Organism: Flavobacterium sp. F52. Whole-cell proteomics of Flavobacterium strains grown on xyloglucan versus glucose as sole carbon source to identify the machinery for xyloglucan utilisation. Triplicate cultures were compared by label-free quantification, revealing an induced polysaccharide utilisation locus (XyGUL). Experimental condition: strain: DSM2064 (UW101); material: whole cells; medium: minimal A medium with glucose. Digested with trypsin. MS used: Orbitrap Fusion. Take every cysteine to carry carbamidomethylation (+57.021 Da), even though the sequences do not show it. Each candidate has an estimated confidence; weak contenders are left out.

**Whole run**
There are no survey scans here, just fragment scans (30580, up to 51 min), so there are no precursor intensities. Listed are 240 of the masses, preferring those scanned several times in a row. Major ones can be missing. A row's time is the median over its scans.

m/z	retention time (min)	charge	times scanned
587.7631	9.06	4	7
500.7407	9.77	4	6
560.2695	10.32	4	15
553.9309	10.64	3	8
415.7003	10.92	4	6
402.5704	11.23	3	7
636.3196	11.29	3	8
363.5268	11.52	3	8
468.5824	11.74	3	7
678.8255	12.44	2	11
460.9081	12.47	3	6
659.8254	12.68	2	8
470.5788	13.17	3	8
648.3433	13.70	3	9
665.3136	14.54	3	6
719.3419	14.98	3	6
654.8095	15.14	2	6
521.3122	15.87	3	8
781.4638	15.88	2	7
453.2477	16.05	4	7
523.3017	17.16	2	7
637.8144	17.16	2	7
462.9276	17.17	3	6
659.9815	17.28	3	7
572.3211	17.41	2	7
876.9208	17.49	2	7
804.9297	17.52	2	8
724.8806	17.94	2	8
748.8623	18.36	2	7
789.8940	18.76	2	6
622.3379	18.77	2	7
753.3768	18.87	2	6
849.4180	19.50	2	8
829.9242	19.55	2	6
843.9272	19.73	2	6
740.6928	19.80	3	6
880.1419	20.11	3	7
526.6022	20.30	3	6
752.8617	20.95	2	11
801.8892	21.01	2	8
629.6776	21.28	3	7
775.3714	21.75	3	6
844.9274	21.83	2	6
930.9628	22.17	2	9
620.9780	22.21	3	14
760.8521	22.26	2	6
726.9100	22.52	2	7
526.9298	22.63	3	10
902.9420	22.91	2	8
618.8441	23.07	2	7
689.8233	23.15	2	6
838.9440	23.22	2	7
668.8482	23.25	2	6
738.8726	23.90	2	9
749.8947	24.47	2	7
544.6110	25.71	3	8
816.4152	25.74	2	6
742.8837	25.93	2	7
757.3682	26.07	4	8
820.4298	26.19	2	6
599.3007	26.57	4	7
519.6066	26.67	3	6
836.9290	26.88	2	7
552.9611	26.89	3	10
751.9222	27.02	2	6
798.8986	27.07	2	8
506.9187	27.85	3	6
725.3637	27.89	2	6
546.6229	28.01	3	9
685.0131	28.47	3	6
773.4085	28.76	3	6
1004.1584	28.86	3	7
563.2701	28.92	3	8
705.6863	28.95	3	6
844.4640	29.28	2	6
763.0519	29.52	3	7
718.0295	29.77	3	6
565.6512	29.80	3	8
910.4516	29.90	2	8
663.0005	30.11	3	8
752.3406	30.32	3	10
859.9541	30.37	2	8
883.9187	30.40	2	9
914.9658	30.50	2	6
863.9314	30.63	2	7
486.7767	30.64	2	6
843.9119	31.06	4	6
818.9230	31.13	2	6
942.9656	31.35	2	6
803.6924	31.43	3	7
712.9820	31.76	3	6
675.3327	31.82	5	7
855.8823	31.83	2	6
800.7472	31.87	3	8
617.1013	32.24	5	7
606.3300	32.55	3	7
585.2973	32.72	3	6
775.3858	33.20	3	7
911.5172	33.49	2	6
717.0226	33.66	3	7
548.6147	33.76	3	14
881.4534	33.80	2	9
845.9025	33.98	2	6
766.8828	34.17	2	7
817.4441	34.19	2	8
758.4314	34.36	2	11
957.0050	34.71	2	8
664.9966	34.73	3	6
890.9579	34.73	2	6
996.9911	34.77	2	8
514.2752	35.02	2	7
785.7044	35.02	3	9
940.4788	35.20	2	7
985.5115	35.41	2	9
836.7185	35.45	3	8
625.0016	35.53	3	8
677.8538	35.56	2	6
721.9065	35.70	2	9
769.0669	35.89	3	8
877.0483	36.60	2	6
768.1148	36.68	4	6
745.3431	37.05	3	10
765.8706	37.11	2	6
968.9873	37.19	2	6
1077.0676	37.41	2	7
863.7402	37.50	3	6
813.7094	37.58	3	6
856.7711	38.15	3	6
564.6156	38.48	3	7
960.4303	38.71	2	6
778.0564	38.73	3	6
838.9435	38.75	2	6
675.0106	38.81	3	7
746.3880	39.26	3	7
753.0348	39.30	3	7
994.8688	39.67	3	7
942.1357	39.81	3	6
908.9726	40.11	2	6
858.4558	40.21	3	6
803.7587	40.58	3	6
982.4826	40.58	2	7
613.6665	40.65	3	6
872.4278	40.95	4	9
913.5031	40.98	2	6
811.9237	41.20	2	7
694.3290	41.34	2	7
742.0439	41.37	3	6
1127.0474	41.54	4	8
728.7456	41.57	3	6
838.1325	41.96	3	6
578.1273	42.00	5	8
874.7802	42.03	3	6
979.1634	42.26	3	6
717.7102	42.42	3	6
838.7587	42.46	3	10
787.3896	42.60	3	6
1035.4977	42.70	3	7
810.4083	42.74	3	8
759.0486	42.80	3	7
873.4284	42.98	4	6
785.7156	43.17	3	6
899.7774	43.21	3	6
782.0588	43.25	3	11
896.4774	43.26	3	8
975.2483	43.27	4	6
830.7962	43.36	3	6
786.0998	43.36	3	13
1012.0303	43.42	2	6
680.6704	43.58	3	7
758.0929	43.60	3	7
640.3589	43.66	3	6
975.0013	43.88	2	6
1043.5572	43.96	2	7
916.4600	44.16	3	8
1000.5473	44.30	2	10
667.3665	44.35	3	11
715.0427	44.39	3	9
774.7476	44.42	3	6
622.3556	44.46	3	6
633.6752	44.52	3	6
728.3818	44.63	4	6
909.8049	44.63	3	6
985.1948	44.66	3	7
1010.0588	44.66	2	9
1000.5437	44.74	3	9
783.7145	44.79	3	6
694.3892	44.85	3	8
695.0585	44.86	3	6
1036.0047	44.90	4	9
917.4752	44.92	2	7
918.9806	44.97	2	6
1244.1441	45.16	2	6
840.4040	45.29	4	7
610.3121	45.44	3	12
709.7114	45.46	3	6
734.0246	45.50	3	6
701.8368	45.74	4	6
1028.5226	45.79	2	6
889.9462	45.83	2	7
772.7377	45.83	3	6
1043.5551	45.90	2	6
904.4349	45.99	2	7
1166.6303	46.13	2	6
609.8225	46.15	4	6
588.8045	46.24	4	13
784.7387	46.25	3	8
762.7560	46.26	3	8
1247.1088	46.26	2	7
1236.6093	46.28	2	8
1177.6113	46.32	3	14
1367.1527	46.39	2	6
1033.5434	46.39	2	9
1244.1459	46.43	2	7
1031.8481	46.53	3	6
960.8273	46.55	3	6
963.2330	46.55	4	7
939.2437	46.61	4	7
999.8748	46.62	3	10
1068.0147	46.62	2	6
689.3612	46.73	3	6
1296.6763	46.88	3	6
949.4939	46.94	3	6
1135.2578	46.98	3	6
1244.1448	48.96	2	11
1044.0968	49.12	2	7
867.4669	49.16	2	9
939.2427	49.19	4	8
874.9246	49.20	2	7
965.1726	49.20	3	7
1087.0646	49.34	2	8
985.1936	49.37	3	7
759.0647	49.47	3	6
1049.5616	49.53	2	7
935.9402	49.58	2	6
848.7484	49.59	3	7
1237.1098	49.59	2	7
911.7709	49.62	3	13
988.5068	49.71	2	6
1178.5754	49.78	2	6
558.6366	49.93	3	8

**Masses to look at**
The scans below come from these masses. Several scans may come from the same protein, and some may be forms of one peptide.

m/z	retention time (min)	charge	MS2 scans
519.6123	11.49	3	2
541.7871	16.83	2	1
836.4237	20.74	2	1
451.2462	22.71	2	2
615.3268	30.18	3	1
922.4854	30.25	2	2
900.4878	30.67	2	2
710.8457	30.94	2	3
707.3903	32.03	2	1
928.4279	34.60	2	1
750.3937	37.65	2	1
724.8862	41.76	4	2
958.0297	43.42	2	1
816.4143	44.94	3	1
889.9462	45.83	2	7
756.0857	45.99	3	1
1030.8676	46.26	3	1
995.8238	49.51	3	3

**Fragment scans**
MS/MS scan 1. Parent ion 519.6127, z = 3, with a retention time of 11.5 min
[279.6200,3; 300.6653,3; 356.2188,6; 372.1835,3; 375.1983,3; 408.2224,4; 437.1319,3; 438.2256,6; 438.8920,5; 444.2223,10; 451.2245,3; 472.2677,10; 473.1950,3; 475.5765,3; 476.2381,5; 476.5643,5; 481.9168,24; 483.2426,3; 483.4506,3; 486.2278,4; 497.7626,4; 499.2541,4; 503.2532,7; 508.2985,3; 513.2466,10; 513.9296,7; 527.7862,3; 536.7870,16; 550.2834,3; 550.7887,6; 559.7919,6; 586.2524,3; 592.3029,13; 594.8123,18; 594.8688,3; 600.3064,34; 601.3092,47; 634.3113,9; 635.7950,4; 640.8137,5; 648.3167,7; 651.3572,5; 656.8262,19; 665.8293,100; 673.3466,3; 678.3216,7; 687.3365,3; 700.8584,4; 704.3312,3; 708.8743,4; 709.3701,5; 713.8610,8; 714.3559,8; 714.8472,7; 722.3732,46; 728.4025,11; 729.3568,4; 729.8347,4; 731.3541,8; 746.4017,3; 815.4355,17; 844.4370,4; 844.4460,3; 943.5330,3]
First choice: LLEEEKSKPQAER
Certainty: 0.99
Source protein: Asparagine--tRNA ligase (asnS, A0AAC9GI79, Flavobacterium anhuiense)
What each peak is:
ion	m/z
y11^2+	665.83
y10^2+	601.31
y12^2+	722.37
y5	600.31
y12^3+	481.92
y11-18^2+	656.83
y7	815.44
y9^2+	536.79
y10-18^2+	592.30
y6	728.40
y11^3+	444.22
y8^2+	472.27
y12-17^2+	713.86
y4	503.25
precursor-17^3+	513.93
b3	356.22
y4-17	486.23
y7^2+	408.22
b9^2+	527.79
y3	375.20
y8	943.53

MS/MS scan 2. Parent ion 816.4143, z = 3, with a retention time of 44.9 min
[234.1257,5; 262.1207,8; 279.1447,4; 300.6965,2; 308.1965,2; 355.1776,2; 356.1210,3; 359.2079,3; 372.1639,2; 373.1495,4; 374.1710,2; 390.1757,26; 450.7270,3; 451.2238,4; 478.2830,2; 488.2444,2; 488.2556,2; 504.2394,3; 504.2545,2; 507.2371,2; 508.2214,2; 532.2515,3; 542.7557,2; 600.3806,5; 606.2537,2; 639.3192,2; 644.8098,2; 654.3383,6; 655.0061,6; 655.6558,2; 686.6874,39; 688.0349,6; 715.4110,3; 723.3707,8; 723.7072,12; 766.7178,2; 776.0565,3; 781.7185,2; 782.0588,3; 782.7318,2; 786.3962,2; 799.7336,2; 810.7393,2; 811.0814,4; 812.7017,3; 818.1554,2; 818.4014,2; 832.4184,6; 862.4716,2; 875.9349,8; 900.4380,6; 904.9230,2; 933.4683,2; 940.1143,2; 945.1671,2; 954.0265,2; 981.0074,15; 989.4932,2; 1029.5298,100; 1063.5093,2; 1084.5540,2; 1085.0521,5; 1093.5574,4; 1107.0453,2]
First choice: NFQPPISGEEIMEIFDLKPSR
Certainty: 0.99
What each peak is:
ion	m/z
y18^2+	1029.53
y18^3+	686.69
b3	390.18
y17^2+	981.01
b2	262.12
y15^2+	875.93
y14^2+	832.42
y5	600.38
a2	234.13
b19-17^2+	1085.05
b3-17	373.15
b19^2+	1093.56
y3	359.21
y6	715.41
precursor-17^3+	810.74
int PPI	308.20
y7	862.47
b3-18	372.16
int EIM	374.17
b19-18^2+	1084.55
y5^2+	300.70

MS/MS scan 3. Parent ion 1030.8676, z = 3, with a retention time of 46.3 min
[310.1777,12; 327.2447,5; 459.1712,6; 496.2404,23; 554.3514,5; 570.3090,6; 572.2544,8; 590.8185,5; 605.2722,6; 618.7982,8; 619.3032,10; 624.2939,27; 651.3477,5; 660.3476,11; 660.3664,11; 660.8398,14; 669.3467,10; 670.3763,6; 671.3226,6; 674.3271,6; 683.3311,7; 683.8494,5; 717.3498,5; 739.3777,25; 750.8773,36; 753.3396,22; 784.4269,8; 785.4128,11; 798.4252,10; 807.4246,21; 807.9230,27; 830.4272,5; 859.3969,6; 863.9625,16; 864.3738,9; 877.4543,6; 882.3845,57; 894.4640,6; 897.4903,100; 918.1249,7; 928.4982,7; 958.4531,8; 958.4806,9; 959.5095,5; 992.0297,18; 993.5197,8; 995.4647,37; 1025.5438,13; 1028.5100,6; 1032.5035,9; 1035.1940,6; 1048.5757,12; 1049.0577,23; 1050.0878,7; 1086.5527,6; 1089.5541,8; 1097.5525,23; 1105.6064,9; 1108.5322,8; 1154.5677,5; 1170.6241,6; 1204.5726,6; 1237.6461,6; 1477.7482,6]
First choice: LLVIDEDVPGGASAYILQQILEEQDAYK
Certainty: 0.90
What each peak is:
ion	m/z
b8	897.49
y7	882.38
y8	995.46
y5	624.29
y12^2+	739.38
y20^2+	1097.55
y4	496.24
y6	753.34
y2	310.18
b7	798.43
y10^2+ M+1	619.30
y7-18	864.37
y9	1108.53
y10^2+	618.80
y11-17^2+	674.33
y12	1477.75
int DEDV	459.17
y14^2+	877.45
b5	554.35

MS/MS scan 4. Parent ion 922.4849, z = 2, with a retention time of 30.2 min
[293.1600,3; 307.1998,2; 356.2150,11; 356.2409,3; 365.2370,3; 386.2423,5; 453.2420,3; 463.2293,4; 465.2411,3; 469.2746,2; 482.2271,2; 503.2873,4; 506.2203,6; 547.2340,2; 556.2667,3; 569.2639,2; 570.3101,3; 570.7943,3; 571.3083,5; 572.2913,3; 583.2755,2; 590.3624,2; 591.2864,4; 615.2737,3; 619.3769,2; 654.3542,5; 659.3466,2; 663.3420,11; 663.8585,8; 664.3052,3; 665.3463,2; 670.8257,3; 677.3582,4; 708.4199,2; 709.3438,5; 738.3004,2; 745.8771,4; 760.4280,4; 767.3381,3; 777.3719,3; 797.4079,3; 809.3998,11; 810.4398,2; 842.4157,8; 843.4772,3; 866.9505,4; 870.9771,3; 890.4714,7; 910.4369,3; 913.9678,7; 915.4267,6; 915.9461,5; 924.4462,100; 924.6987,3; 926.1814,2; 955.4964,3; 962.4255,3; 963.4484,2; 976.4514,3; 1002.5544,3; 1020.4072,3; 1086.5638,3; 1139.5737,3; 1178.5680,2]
First choice: LLEYWHIEKESIQR
Certainty: 0.99
What each peak is:
ion	m/z
y10^2+	663.34
y12^2+	809.40
b3	356.22
b6	842.42
precursor-17^2+	913.97
y4	503.29
y6	760.43
b7	955.50
y9^2+	570.31
y8	1002.55

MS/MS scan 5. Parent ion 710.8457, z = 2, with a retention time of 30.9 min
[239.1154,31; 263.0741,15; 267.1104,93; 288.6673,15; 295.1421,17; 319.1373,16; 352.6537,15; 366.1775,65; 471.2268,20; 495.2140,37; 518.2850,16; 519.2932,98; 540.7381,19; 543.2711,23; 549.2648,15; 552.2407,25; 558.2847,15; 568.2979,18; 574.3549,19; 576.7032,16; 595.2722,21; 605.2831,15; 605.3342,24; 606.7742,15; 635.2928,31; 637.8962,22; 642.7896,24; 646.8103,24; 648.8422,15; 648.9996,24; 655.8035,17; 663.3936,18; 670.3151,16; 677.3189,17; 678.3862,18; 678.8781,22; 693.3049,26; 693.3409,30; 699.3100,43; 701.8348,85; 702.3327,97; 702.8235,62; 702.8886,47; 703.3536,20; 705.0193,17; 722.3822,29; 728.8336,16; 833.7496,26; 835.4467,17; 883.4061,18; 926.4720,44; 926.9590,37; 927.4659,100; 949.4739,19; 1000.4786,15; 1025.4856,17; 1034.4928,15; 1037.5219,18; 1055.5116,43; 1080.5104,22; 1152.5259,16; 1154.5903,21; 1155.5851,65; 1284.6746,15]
First choice: HEVEGFFGTELR
Certainty: 0.99
What each peak is:
ion	m/z
precursor-17^2+	702.33
b2	267.11
precursor-18^2+	701.83
b3	366.18
y8	926.47
b6	699.31
y9	1055.51
b4	495.21
a2	239.12
y6	722.38
b5	552.24
y10	1154.59
y4	518.29
y5-17	558.28

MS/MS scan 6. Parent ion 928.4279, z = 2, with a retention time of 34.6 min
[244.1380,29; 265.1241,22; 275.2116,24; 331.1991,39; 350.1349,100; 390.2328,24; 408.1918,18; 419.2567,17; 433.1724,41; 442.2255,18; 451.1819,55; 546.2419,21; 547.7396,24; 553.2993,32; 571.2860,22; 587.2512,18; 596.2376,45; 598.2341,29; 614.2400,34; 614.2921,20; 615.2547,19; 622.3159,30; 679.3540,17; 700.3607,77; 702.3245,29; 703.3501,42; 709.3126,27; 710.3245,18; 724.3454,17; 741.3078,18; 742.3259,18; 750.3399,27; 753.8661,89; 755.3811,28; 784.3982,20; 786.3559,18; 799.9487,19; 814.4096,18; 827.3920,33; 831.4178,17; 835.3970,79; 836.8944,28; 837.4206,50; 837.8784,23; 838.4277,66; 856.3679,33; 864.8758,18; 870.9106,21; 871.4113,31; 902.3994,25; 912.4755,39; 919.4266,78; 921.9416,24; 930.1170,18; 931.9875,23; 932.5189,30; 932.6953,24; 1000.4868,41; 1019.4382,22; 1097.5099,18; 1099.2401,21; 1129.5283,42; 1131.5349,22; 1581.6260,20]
First choice: DAYTYLEYHFYDKK
Certainty: 0.99
Source protein: Ribonuclease G (NU08_1130, A0A444W3L6, Flavobacterium anhuiense)
What each peak is:
ion	m/z
b3	350.13
y11^2+	753.87
y12^2+	835.40
precursor-18^2+	919.43
y5	700.36
b4	451.18
y6	837.42
b5-18	596.24
y8	1129.53
y10^2+	703.35
b4-18	433.17
y7	1000.49
b5	614.24
b7	856.37
y4	553.30
y13^2+ M+1	871.41
b6-18	709.31
y2	275.21
y3	390.23
b8	1019.44
y13^2+	870.91
b12	1581.63

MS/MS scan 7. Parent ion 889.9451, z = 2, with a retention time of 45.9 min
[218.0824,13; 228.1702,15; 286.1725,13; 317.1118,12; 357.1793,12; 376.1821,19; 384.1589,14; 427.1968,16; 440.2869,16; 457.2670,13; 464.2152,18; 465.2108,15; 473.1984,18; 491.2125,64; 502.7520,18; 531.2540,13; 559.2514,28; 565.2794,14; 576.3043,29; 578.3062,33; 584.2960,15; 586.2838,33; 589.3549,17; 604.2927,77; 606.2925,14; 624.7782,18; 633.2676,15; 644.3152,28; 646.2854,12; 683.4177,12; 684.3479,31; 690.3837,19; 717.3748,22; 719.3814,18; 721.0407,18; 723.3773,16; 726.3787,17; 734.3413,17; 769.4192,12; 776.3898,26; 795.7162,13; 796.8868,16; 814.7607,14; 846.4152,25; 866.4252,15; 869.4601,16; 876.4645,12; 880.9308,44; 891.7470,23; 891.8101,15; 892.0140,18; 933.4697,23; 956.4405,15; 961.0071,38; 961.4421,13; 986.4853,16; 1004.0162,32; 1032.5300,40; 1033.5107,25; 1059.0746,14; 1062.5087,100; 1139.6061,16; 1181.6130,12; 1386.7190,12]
First choice: EVFDLIEQDIIEGMK
Certainty: 0.99
What each peak is:
ion	m/z
y9	1062.51
b5	604.29
b4	491.21
precursor-18^2+	880.93
b5-18	586.28
a5	576.30
b7	846.42
y8	933.47
b6	717.37
b3	376.18
y6	690.38
b4-18	473.20
y4	464.22

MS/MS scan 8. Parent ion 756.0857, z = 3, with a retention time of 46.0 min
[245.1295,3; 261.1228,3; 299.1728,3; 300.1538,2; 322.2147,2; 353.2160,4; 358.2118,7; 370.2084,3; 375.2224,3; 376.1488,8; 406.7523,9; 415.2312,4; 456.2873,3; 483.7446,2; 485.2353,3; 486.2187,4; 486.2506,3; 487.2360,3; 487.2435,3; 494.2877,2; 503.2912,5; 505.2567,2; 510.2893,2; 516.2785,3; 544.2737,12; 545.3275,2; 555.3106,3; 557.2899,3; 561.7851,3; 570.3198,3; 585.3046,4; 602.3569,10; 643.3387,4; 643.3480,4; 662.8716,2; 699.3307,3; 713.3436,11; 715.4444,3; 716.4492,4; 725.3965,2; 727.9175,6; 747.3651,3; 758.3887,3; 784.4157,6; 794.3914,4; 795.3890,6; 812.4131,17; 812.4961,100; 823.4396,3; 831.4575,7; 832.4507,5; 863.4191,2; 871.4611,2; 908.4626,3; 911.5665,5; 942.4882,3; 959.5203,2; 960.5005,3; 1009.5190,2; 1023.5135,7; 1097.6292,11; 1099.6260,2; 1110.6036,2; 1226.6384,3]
First choice: NLAADLDVPFLGEVPIVQSIR
Certainty: 0.99
What each peak is:
ion	m/z
y7	812.50
b8	812.41
int PFLGE	544.27
y10	1097.63
b7	713.34
y5	602.36
y7^2+	406.75
y3-17	358.21
y13^2+	727.92
b8-17	795.39
a8	784.42
y4	503.29
y8	911.57
int PFLGEV	643.35
int PFLG	415.23
b5	485.24
int PF	245.13
y6	715.44
b3	299.17
y8^2+	456.29
b4	370.21
b12	1226.64
int ADL	300.15

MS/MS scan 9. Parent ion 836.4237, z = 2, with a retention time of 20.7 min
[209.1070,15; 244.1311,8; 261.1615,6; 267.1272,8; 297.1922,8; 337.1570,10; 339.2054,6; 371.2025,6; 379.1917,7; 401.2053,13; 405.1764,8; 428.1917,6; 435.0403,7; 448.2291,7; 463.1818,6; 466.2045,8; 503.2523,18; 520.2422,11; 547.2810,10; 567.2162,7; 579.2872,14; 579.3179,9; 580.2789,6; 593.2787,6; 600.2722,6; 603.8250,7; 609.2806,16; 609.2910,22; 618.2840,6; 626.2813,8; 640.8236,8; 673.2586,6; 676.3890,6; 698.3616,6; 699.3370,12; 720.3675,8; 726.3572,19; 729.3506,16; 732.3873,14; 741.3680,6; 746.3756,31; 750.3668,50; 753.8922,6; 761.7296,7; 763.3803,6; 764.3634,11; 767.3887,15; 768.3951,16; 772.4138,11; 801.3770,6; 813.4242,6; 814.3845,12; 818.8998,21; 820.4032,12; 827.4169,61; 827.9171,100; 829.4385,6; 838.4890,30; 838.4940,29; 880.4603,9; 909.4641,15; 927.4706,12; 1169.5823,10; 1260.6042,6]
First choice: HAGAELFSLKDNQNK
Certainty: 0.99
What each peak is:
ion	m/z
precursor-17^2+	827.92
precursor-18^2+	827.42
y6	746.38
b7	726.36
y4	503.25
y6-17	729.35
b2	209.11
b6	579.29
y13^2+	732.39
y9^2+	547.28
b11	1169.58
b4	337.16
y2-17	244.13
b5	466.20
y10^2+	603.83
y5-18	600.27
b14^2+	763.38
y5	618.28
int LF	261.16
a7	698.36
y3-18	371.20

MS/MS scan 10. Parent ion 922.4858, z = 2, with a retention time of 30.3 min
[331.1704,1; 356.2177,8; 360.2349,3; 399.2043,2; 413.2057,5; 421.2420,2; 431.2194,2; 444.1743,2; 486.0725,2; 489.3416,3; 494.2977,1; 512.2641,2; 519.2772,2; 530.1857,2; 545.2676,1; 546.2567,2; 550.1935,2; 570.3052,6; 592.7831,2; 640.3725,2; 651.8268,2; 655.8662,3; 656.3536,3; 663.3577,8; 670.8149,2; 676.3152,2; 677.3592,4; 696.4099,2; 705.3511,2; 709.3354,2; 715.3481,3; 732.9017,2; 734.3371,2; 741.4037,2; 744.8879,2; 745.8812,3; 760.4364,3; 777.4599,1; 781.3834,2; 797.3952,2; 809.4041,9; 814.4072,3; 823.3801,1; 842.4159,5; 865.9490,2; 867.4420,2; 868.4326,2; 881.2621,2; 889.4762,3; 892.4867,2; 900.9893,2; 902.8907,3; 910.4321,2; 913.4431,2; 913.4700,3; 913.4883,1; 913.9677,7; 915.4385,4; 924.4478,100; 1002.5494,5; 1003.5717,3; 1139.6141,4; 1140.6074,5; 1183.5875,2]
The same precursor as scan 4 and at about the same time. Recurring here: scan 4's b3, b6, y6, y8, y9^2+, y10^2+ and y12^2+.
First choice: LLEYWHIEKESIQR
Certainty: 0.99
What each peak is:
ion	m/z
y12^2+	809.40
y10^2+	663.36
b3	356.22
precursor-17^2+	913.97
y9^2+	570.31
y8	1002.55
b6	842.42
y9	1139.61
y7	889.48
y6	760.44
b4	519.28
b5	705.35
y13^2+	865.95
y11^2+	744.89
precursor-18^2+	913.49

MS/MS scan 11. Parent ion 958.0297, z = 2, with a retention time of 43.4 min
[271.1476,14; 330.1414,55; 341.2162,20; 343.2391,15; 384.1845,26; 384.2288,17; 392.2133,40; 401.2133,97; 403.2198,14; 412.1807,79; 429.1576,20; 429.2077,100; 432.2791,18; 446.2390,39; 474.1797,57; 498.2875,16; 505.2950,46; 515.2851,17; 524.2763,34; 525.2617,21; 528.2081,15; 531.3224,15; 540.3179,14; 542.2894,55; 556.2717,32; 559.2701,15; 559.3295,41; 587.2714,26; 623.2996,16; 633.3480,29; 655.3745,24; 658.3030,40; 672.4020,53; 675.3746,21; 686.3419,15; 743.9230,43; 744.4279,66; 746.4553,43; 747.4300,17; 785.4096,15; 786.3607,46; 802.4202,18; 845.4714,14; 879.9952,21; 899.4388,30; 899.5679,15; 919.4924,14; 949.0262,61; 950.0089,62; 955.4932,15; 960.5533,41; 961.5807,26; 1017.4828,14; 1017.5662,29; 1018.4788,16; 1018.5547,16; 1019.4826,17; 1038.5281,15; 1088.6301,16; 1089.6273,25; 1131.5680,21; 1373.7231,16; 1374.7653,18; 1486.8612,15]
First choice: ILNFAIILSEENTNPVK
Certainty: 0.70
Next best: SANGVLNGLQTLLQISSAK via the M+1 peak [0.10]
Different peptides fit this precursor.
Source protein: GTP cyclohydrolase 1 type 2 homolog (SAMN02927916_3728, A0ABY0M084, Flavobacterium anhuiense), if the peptide is right
What each peak is (first sequence):
ion	m/z
precursor-18^2+	949.03
b5-17	542.29
b6	672.40
b5	559.33
b6-17	655.37
b3	341.22
y9 M+2	1019.48
y9 M+1	1018.48
y3	343.24
y5-18	540.32
y9	1017.48
Probable co-eluting peptide: TDEQLAQITAAVNELTAK (2+), giving y4 432.28, b4 474.18, b6 658.30, b7 786.36, y8 845.47, b8 899.44

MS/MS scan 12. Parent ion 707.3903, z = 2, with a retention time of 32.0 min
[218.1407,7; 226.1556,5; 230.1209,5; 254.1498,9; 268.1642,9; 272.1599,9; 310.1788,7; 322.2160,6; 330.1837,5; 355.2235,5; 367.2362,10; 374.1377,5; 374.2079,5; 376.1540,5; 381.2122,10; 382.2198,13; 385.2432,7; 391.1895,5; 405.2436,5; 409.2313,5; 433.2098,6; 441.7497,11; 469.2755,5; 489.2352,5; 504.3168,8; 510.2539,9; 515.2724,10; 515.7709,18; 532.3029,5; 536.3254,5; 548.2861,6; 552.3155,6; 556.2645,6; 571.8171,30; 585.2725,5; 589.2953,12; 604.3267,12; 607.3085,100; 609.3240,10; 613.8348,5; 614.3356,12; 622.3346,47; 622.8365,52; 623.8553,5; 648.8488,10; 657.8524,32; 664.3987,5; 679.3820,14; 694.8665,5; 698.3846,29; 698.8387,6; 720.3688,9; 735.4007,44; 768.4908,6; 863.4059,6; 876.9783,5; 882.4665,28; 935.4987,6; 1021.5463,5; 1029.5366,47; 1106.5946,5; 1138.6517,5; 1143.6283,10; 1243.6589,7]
First choice: VATLFFKPEAYK
Certainty: 0.99
What each peak is:
ion	m/z
y5	607.31
y10^2+ M+1	622.84
y8	1029.54
y10^2+	622.33
y6	735.40
y11^2+	657.85
y9^2+	571.82
precursor-18^2+	698.38
y7	882.47
b6	679.38
y5-18	589.30
b4-18	367.24
y8^2+	515.27
y11-18^2+	648.85
y3	381.21
b3	272.16
b3-18	254.15
y4	510.25
a5	504.32
y2	310.18
b4	385.24
y10	1243.66
y10-17^2+	613.83
b5	532.30
int KP	226.16

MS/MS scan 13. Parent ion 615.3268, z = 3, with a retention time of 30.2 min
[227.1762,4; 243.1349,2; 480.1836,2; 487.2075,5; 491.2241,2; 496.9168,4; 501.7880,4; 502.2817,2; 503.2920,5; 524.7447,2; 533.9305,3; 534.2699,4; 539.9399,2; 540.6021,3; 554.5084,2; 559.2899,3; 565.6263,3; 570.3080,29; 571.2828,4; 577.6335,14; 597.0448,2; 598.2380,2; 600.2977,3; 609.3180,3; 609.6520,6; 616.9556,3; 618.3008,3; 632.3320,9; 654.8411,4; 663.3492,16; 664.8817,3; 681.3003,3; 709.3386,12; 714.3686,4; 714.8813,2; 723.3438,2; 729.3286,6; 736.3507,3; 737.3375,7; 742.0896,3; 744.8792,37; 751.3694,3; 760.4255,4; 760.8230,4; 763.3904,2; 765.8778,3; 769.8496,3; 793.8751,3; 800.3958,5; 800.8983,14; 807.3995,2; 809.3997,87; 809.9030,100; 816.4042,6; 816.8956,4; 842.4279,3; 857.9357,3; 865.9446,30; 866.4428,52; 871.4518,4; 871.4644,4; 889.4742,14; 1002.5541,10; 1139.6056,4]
The same neutral mass as scan 10, at another charge and at about the same time. Recurring here: that scan's y7, y8, y9, y9^2+, y10^2+, y11^2+, y12^2+ and y13^2+.
First choice: LLEYWHIEKESIQR
Certainty: 0.99
What each peak is:
ion	m/z
y12^2+ M+1	809.90
y12^2+	809.40
y13^2+ M+1	866.44
y11^2+	744.88
y13^2+	865.94
y9^2+	570.31
y10^2+	663.35
y7	889.47
y13^3+	577.63
y12-17^2+	800.90
y8	1002.55
y5	632.33
precursor-17^3+	609.65
y4	503.29
y12-18^2+	800.40
int YWH	487.21
y10-17^2+	654.84
y6	760.43
y7-18	871.46
y9	1139.61
y8^2+	501.79
b2	227.18
precursor-18^3+	609.32
b6	842.43
int LE	243.13
y12^3+	539.94

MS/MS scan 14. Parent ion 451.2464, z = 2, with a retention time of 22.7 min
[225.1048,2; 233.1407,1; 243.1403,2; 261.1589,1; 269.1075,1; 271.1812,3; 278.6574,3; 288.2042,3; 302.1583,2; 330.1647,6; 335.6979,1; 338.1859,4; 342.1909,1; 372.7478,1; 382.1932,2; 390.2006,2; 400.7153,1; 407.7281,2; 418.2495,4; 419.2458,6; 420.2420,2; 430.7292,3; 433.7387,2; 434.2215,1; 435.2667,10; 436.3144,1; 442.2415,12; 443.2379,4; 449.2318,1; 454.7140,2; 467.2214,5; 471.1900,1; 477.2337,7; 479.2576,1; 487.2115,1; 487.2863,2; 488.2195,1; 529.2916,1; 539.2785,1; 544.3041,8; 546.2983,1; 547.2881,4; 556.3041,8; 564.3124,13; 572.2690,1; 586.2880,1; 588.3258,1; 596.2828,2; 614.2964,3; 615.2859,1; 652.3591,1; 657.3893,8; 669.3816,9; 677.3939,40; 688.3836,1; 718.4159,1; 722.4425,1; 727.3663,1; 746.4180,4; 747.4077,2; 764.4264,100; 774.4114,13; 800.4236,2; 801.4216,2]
First choice: HSLEFLR
Certainty: 0.99
Source protein: Asparagine--tRNA ligase (asnS, A0AAC9GI79, Flavobacterium anhuiense)
What each peak is:
ion	m/z
y6	764.43
y5	677.39
y4	564.31
precursor-18^2+	442.24
y3	435.27
int SLEF	477.23
int SLE	330.16
b4	467.22
y6-18	746.42
y3-17	418.25
b3	338.19
y4-17	547.29
y2-17	271.18
b5	614.30
y2	288.20
y6-17	747.41
b5-18	596.28
int LEF	390.20
int FL	261.16
b6	727.37
y4-18	546.30

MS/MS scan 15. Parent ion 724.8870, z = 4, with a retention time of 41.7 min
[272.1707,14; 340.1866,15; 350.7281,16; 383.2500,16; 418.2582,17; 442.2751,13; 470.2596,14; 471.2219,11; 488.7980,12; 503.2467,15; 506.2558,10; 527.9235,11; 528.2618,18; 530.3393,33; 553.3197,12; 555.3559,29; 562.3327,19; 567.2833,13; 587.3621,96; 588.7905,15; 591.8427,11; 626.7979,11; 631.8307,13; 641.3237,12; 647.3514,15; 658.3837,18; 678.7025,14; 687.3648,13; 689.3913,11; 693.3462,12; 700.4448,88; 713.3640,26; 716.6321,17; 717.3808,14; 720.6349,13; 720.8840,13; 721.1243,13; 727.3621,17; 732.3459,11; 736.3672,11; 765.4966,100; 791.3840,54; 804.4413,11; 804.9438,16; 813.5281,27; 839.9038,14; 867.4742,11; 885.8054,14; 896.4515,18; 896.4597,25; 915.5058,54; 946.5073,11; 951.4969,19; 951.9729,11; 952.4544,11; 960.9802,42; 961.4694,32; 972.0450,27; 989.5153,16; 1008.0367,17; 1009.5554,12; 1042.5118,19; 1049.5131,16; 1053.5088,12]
First choice: NQNIHKEPTNLYEPIEYILGLGGKR
Certainty: 0.90
What each peak is:
ion	m/z
y6	587.36
y7	700.44
b13^2+	791.38
b16^2+	960.98
y5	530.34
b8	961.47
y8	813.53
b17^2+	1042.51
b13^3+ M+1	528.26
b15^2+	896.45
y12^2+	658.38
y18-18^2+	1008.04
y7^2+	350.73
y14^2+ M+1	804.94
int EPI	340.19
int LYEP	503.25
b10^2+	588.79
b14^2+	839.90
b6-18	717.38
precursor-17^4+	720.63
precursor-17^4+ M+1	720.88
y9^2+	488.80
y10^2+	553.32
y14^2+	804.44
b16-17^2+	952.45
b13^3+	527.92
b16-18^2+	951.97

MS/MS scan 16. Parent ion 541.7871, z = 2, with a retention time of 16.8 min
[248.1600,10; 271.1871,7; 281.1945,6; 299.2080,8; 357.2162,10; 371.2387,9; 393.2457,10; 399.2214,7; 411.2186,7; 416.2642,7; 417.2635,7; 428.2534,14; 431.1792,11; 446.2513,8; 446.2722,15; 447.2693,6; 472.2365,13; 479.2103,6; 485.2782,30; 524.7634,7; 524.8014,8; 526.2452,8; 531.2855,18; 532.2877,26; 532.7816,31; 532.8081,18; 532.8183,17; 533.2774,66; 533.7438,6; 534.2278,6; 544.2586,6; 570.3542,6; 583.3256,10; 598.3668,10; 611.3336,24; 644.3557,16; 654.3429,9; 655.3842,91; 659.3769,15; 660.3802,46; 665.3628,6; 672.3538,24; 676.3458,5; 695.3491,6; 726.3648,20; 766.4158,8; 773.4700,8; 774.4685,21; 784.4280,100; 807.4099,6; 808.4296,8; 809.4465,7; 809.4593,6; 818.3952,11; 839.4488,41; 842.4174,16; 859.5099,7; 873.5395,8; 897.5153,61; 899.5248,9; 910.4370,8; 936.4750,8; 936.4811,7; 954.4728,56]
First choice: KDIDSLYTK
Certainty: 0.99
Source protein: Ribosomal RNA small subunit methyltransferase G (rsmG, A0AAC9CXQ4, Flavobacterium anhuiense)
What each peak is:
ion	m/z
precursor-17^2+	533.28
y8	954.47
y7	839.45
precursor-18^2+	532.78
y5	611.33
b6	672.35
y6	726.36
a6	644.36
b4	472.24
b7-17	818.40
int DIDS	431.18
y2	248.16
b3	357.22
b6-18	654.34
b8	936.48
y3	411.22
int DSLY	479.21

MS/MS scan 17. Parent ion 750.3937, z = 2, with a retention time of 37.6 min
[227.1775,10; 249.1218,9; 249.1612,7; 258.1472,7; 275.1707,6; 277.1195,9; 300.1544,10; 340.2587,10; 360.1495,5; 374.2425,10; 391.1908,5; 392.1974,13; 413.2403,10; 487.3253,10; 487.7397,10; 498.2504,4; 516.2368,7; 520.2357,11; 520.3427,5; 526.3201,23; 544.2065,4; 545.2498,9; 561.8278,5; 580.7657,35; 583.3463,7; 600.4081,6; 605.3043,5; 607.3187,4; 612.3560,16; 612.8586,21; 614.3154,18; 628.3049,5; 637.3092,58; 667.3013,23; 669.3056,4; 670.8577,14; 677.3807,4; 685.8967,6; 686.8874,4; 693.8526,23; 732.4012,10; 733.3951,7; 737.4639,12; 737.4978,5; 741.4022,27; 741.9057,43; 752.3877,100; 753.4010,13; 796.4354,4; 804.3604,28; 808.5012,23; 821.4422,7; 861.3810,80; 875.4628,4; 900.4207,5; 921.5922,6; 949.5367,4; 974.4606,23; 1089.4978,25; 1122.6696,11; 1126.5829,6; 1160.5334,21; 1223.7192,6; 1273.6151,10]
First choice: LLLADIGHFESER
Certainty: 0.95
Source protein: GTP cyclohydrolase 1 type 2 homolog (SAMN02927916_3728, A0ABY0M084, Flavobacterium anhuiense)
What each peak is:
ion	m/z
y7	861.38
y11^2+	637.31
y10^2+	580.77
y6	804.36
y9	1089.50
y5	667.30
y8	974.46
y12^2+	693.85
b5	526.32
y10	1160.53
y4	520.24
int LAD	300.15
b3	340.26
int LLAD	413.24
y8^2+	487.74
y11	1273.62
b2	227.18
y9^2+	545.25
y11-18^2+	628.30
y3	391.19
Probable co-eluting peptide: EFTSNLAHLLVQK (2+), giving y2 275.17, b2 277.12, y4 487.33, y5 600.41, y6 737.46, y7 808.50, b8 900.42, b10 1126.58

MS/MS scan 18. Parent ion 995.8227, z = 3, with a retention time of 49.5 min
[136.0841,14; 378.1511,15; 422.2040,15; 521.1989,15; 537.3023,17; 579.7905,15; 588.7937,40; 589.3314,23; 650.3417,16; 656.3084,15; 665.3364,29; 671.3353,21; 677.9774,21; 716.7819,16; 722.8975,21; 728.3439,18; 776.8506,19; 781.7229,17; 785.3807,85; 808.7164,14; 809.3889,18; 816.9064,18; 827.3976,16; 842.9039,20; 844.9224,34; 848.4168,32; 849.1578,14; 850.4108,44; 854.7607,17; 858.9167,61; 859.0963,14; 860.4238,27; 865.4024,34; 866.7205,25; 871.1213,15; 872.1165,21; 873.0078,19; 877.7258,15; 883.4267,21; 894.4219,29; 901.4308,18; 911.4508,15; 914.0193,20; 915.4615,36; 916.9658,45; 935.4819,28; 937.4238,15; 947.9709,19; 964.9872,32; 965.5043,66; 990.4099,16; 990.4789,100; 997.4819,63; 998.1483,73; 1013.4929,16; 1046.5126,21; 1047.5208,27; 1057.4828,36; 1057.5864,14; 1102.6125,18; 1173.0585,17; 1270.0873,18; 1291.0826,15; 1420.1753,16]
First choice: RPLLNVFDEENNQFLVYNDEELFK
Certainty: 0.85
Next best: PRLLNVFDEENNQFLVYNDEELFK [0.05]
The peaks leave doubt about the order of one residue pair.
What each peak is (first sequence):
ion	m/z
b13^2+	785.38
b14^2+	858.92
b14-17^2+	850.41
y8	1057.48
b15^2+	915.46
b16^2+	964.99
y7	894.42
b17^2+	1046.51
b23^2+	1420.18

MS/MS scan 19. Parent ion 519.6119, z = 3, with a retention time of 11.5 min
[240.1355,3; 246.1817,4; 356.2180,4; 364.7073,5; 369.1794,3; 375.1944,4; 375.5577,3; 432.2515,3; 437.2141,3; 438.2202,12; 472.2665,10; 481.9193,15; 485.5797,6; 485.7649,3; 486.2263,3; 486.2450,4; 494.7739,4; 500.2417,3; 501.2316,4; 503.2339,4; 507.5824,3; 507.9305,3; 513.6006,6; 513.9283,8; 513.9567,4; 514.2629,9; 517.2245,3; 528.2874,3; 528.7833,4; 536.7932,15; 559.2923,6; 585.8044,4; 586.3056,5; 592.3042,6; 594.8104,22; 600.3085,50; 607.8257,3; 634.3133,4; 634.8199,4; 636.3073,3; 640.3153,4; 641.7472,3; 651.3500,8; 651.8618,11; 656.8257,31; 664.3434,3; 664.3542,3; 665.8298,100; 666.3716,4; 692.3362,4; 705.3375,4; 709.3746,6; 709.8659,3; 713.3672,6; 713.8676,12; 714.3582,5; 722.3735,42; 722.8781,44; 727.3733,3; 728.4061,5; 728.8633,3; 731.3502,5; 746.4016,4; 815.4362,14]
The same precursor as scan 1 and at about the same time. Shared peaks include that scan's y5, y6, y7, y8^2+, y9^2+, y11^2+, y12^2+ and y12^3+.
First choice: LLEEEKSKPQAER
Certainty: 0.99
Source protein: Asparagine--tRNA ligase (asnS, A0AAC9GI79, Flavobacterium anhuiense)
What each peak is:
ion	m/z
y11^2+	665.83
y5	600.31
y12^2+ M+1	722.88
y12^2+	722.37
y11-18^2+	656.83
y12^3+	481.92
y9^2+	536.79
y7	815.44
y12-17^2+	713.87
y8^2+	472.27
precursor-17^3+ M+1	514.26
precursor-17^3+	513.93
y10-18^2+	592.30
y12-18^2+	713.37
precursor-18^3+	513.60
y6^2+	364.71
y6	728.41
b3	356.22
y3	375.19
y4-17	486.23
y9-17^2+	528.29

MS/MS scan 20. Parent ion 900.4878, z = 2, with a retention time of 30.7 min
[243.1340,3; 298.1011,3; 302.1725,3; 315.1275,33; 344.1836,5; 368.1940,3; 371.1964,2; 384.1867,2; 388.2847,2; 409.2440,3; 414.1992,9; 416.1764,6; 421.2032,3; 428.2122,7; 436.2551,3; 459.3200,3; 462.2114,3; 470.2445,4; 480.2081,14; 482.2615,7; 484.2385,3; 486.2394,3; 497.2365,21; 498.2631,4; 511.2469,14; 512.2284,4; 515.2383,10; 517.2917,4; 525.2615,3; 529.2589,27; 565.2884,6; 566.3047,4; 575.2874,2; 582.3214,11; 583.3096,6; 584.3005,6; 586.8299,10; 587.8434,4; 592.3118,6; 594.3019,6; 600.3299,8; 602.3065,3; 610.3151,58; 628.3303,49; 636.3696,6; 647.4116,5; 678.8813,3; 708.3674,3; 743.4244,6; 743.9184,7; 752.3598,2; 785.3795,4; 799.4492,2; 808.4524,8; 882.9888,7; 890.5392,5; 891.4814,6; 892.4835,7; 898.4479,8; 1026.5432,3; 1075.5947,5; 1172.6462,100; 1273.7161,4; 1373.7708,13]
First choice: GQEITVPGEEITSAIKK
Certainty: 0.99
What each peak is:
ion	m/z
y11	1172.65
b6-18	610.32
b6	628.33
b3	315.13
b5	529.26
b5-18	511.25
y11^2+	586.83
a6	600.33
b4	428.21
precursor-18^2+	891.48
y14^2+	743.42
y12^2+	636.37
y10	1075.59
y6	647.41
b5-17	512.23
int EI	243.13
b3-17	298.10
b7-17	708.37
y4	459.32
y3	388.28
y15-17^2+	799.45

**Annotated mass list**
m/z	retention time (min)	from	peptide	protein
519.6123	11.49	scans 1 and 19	LLEEEKSKPQAER	asnS
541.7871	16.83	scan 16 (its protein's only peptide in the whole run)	KDIDSLYTK	rsmG (rests on one peptide)
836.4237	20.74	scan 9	HAGAELFSLKDNQNK	-
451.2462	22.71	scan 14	HSLEFLR	asnS
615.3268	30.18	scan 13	LLEYWHIEKESIQR	-
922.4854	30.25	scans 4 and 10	LLEYWHIEKESIQR	-
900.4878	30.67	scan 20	GQEITVPGEEITSAIKK	-
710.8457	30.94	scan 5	HEVEGFFGTELR	-
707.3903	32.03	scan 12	VATLFFKPEAYK	-
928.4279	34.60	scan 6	DAYTYLEYHFYDKK	Ribonuclease G (A0A444W3L6)
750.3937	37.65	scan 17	LLLADIGHFESER	GTP cyclohydrolase 1 type 2 homolog (A0ABY0M084)
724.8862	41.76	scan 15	NQNIHKEPTNLYEPIEYILGLGGKR	-
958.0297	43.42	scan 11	ILNFAIILSEENTNPVK (uncertain)	GTP cyclohydrolase 1 type 2 homolog (A0ABY0M084), if the peptide is right
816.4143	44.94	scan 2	NFQPPISGEEIMEIFDLKPSR	-
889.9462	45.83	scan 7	EVFDLIEQDIIEGMK	-
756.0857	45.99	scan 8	NLAADLDVPFLGEVPIVQSIR	-
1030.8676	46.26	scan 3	LLVIDEDVPGGASAYILQQILEEQDAYK	-
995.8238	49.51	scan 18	RPLLNVFDEENNQFLVYNDEELFK	-

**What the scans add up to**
- Scans 1, 14 and 19: 2 peptides of Asparagine--tRNA ligase (asnS, A0AAC9GI79, Flavobacterium anhuiense). These scans cover residues 109-115 and 285-297 of its 481 residues.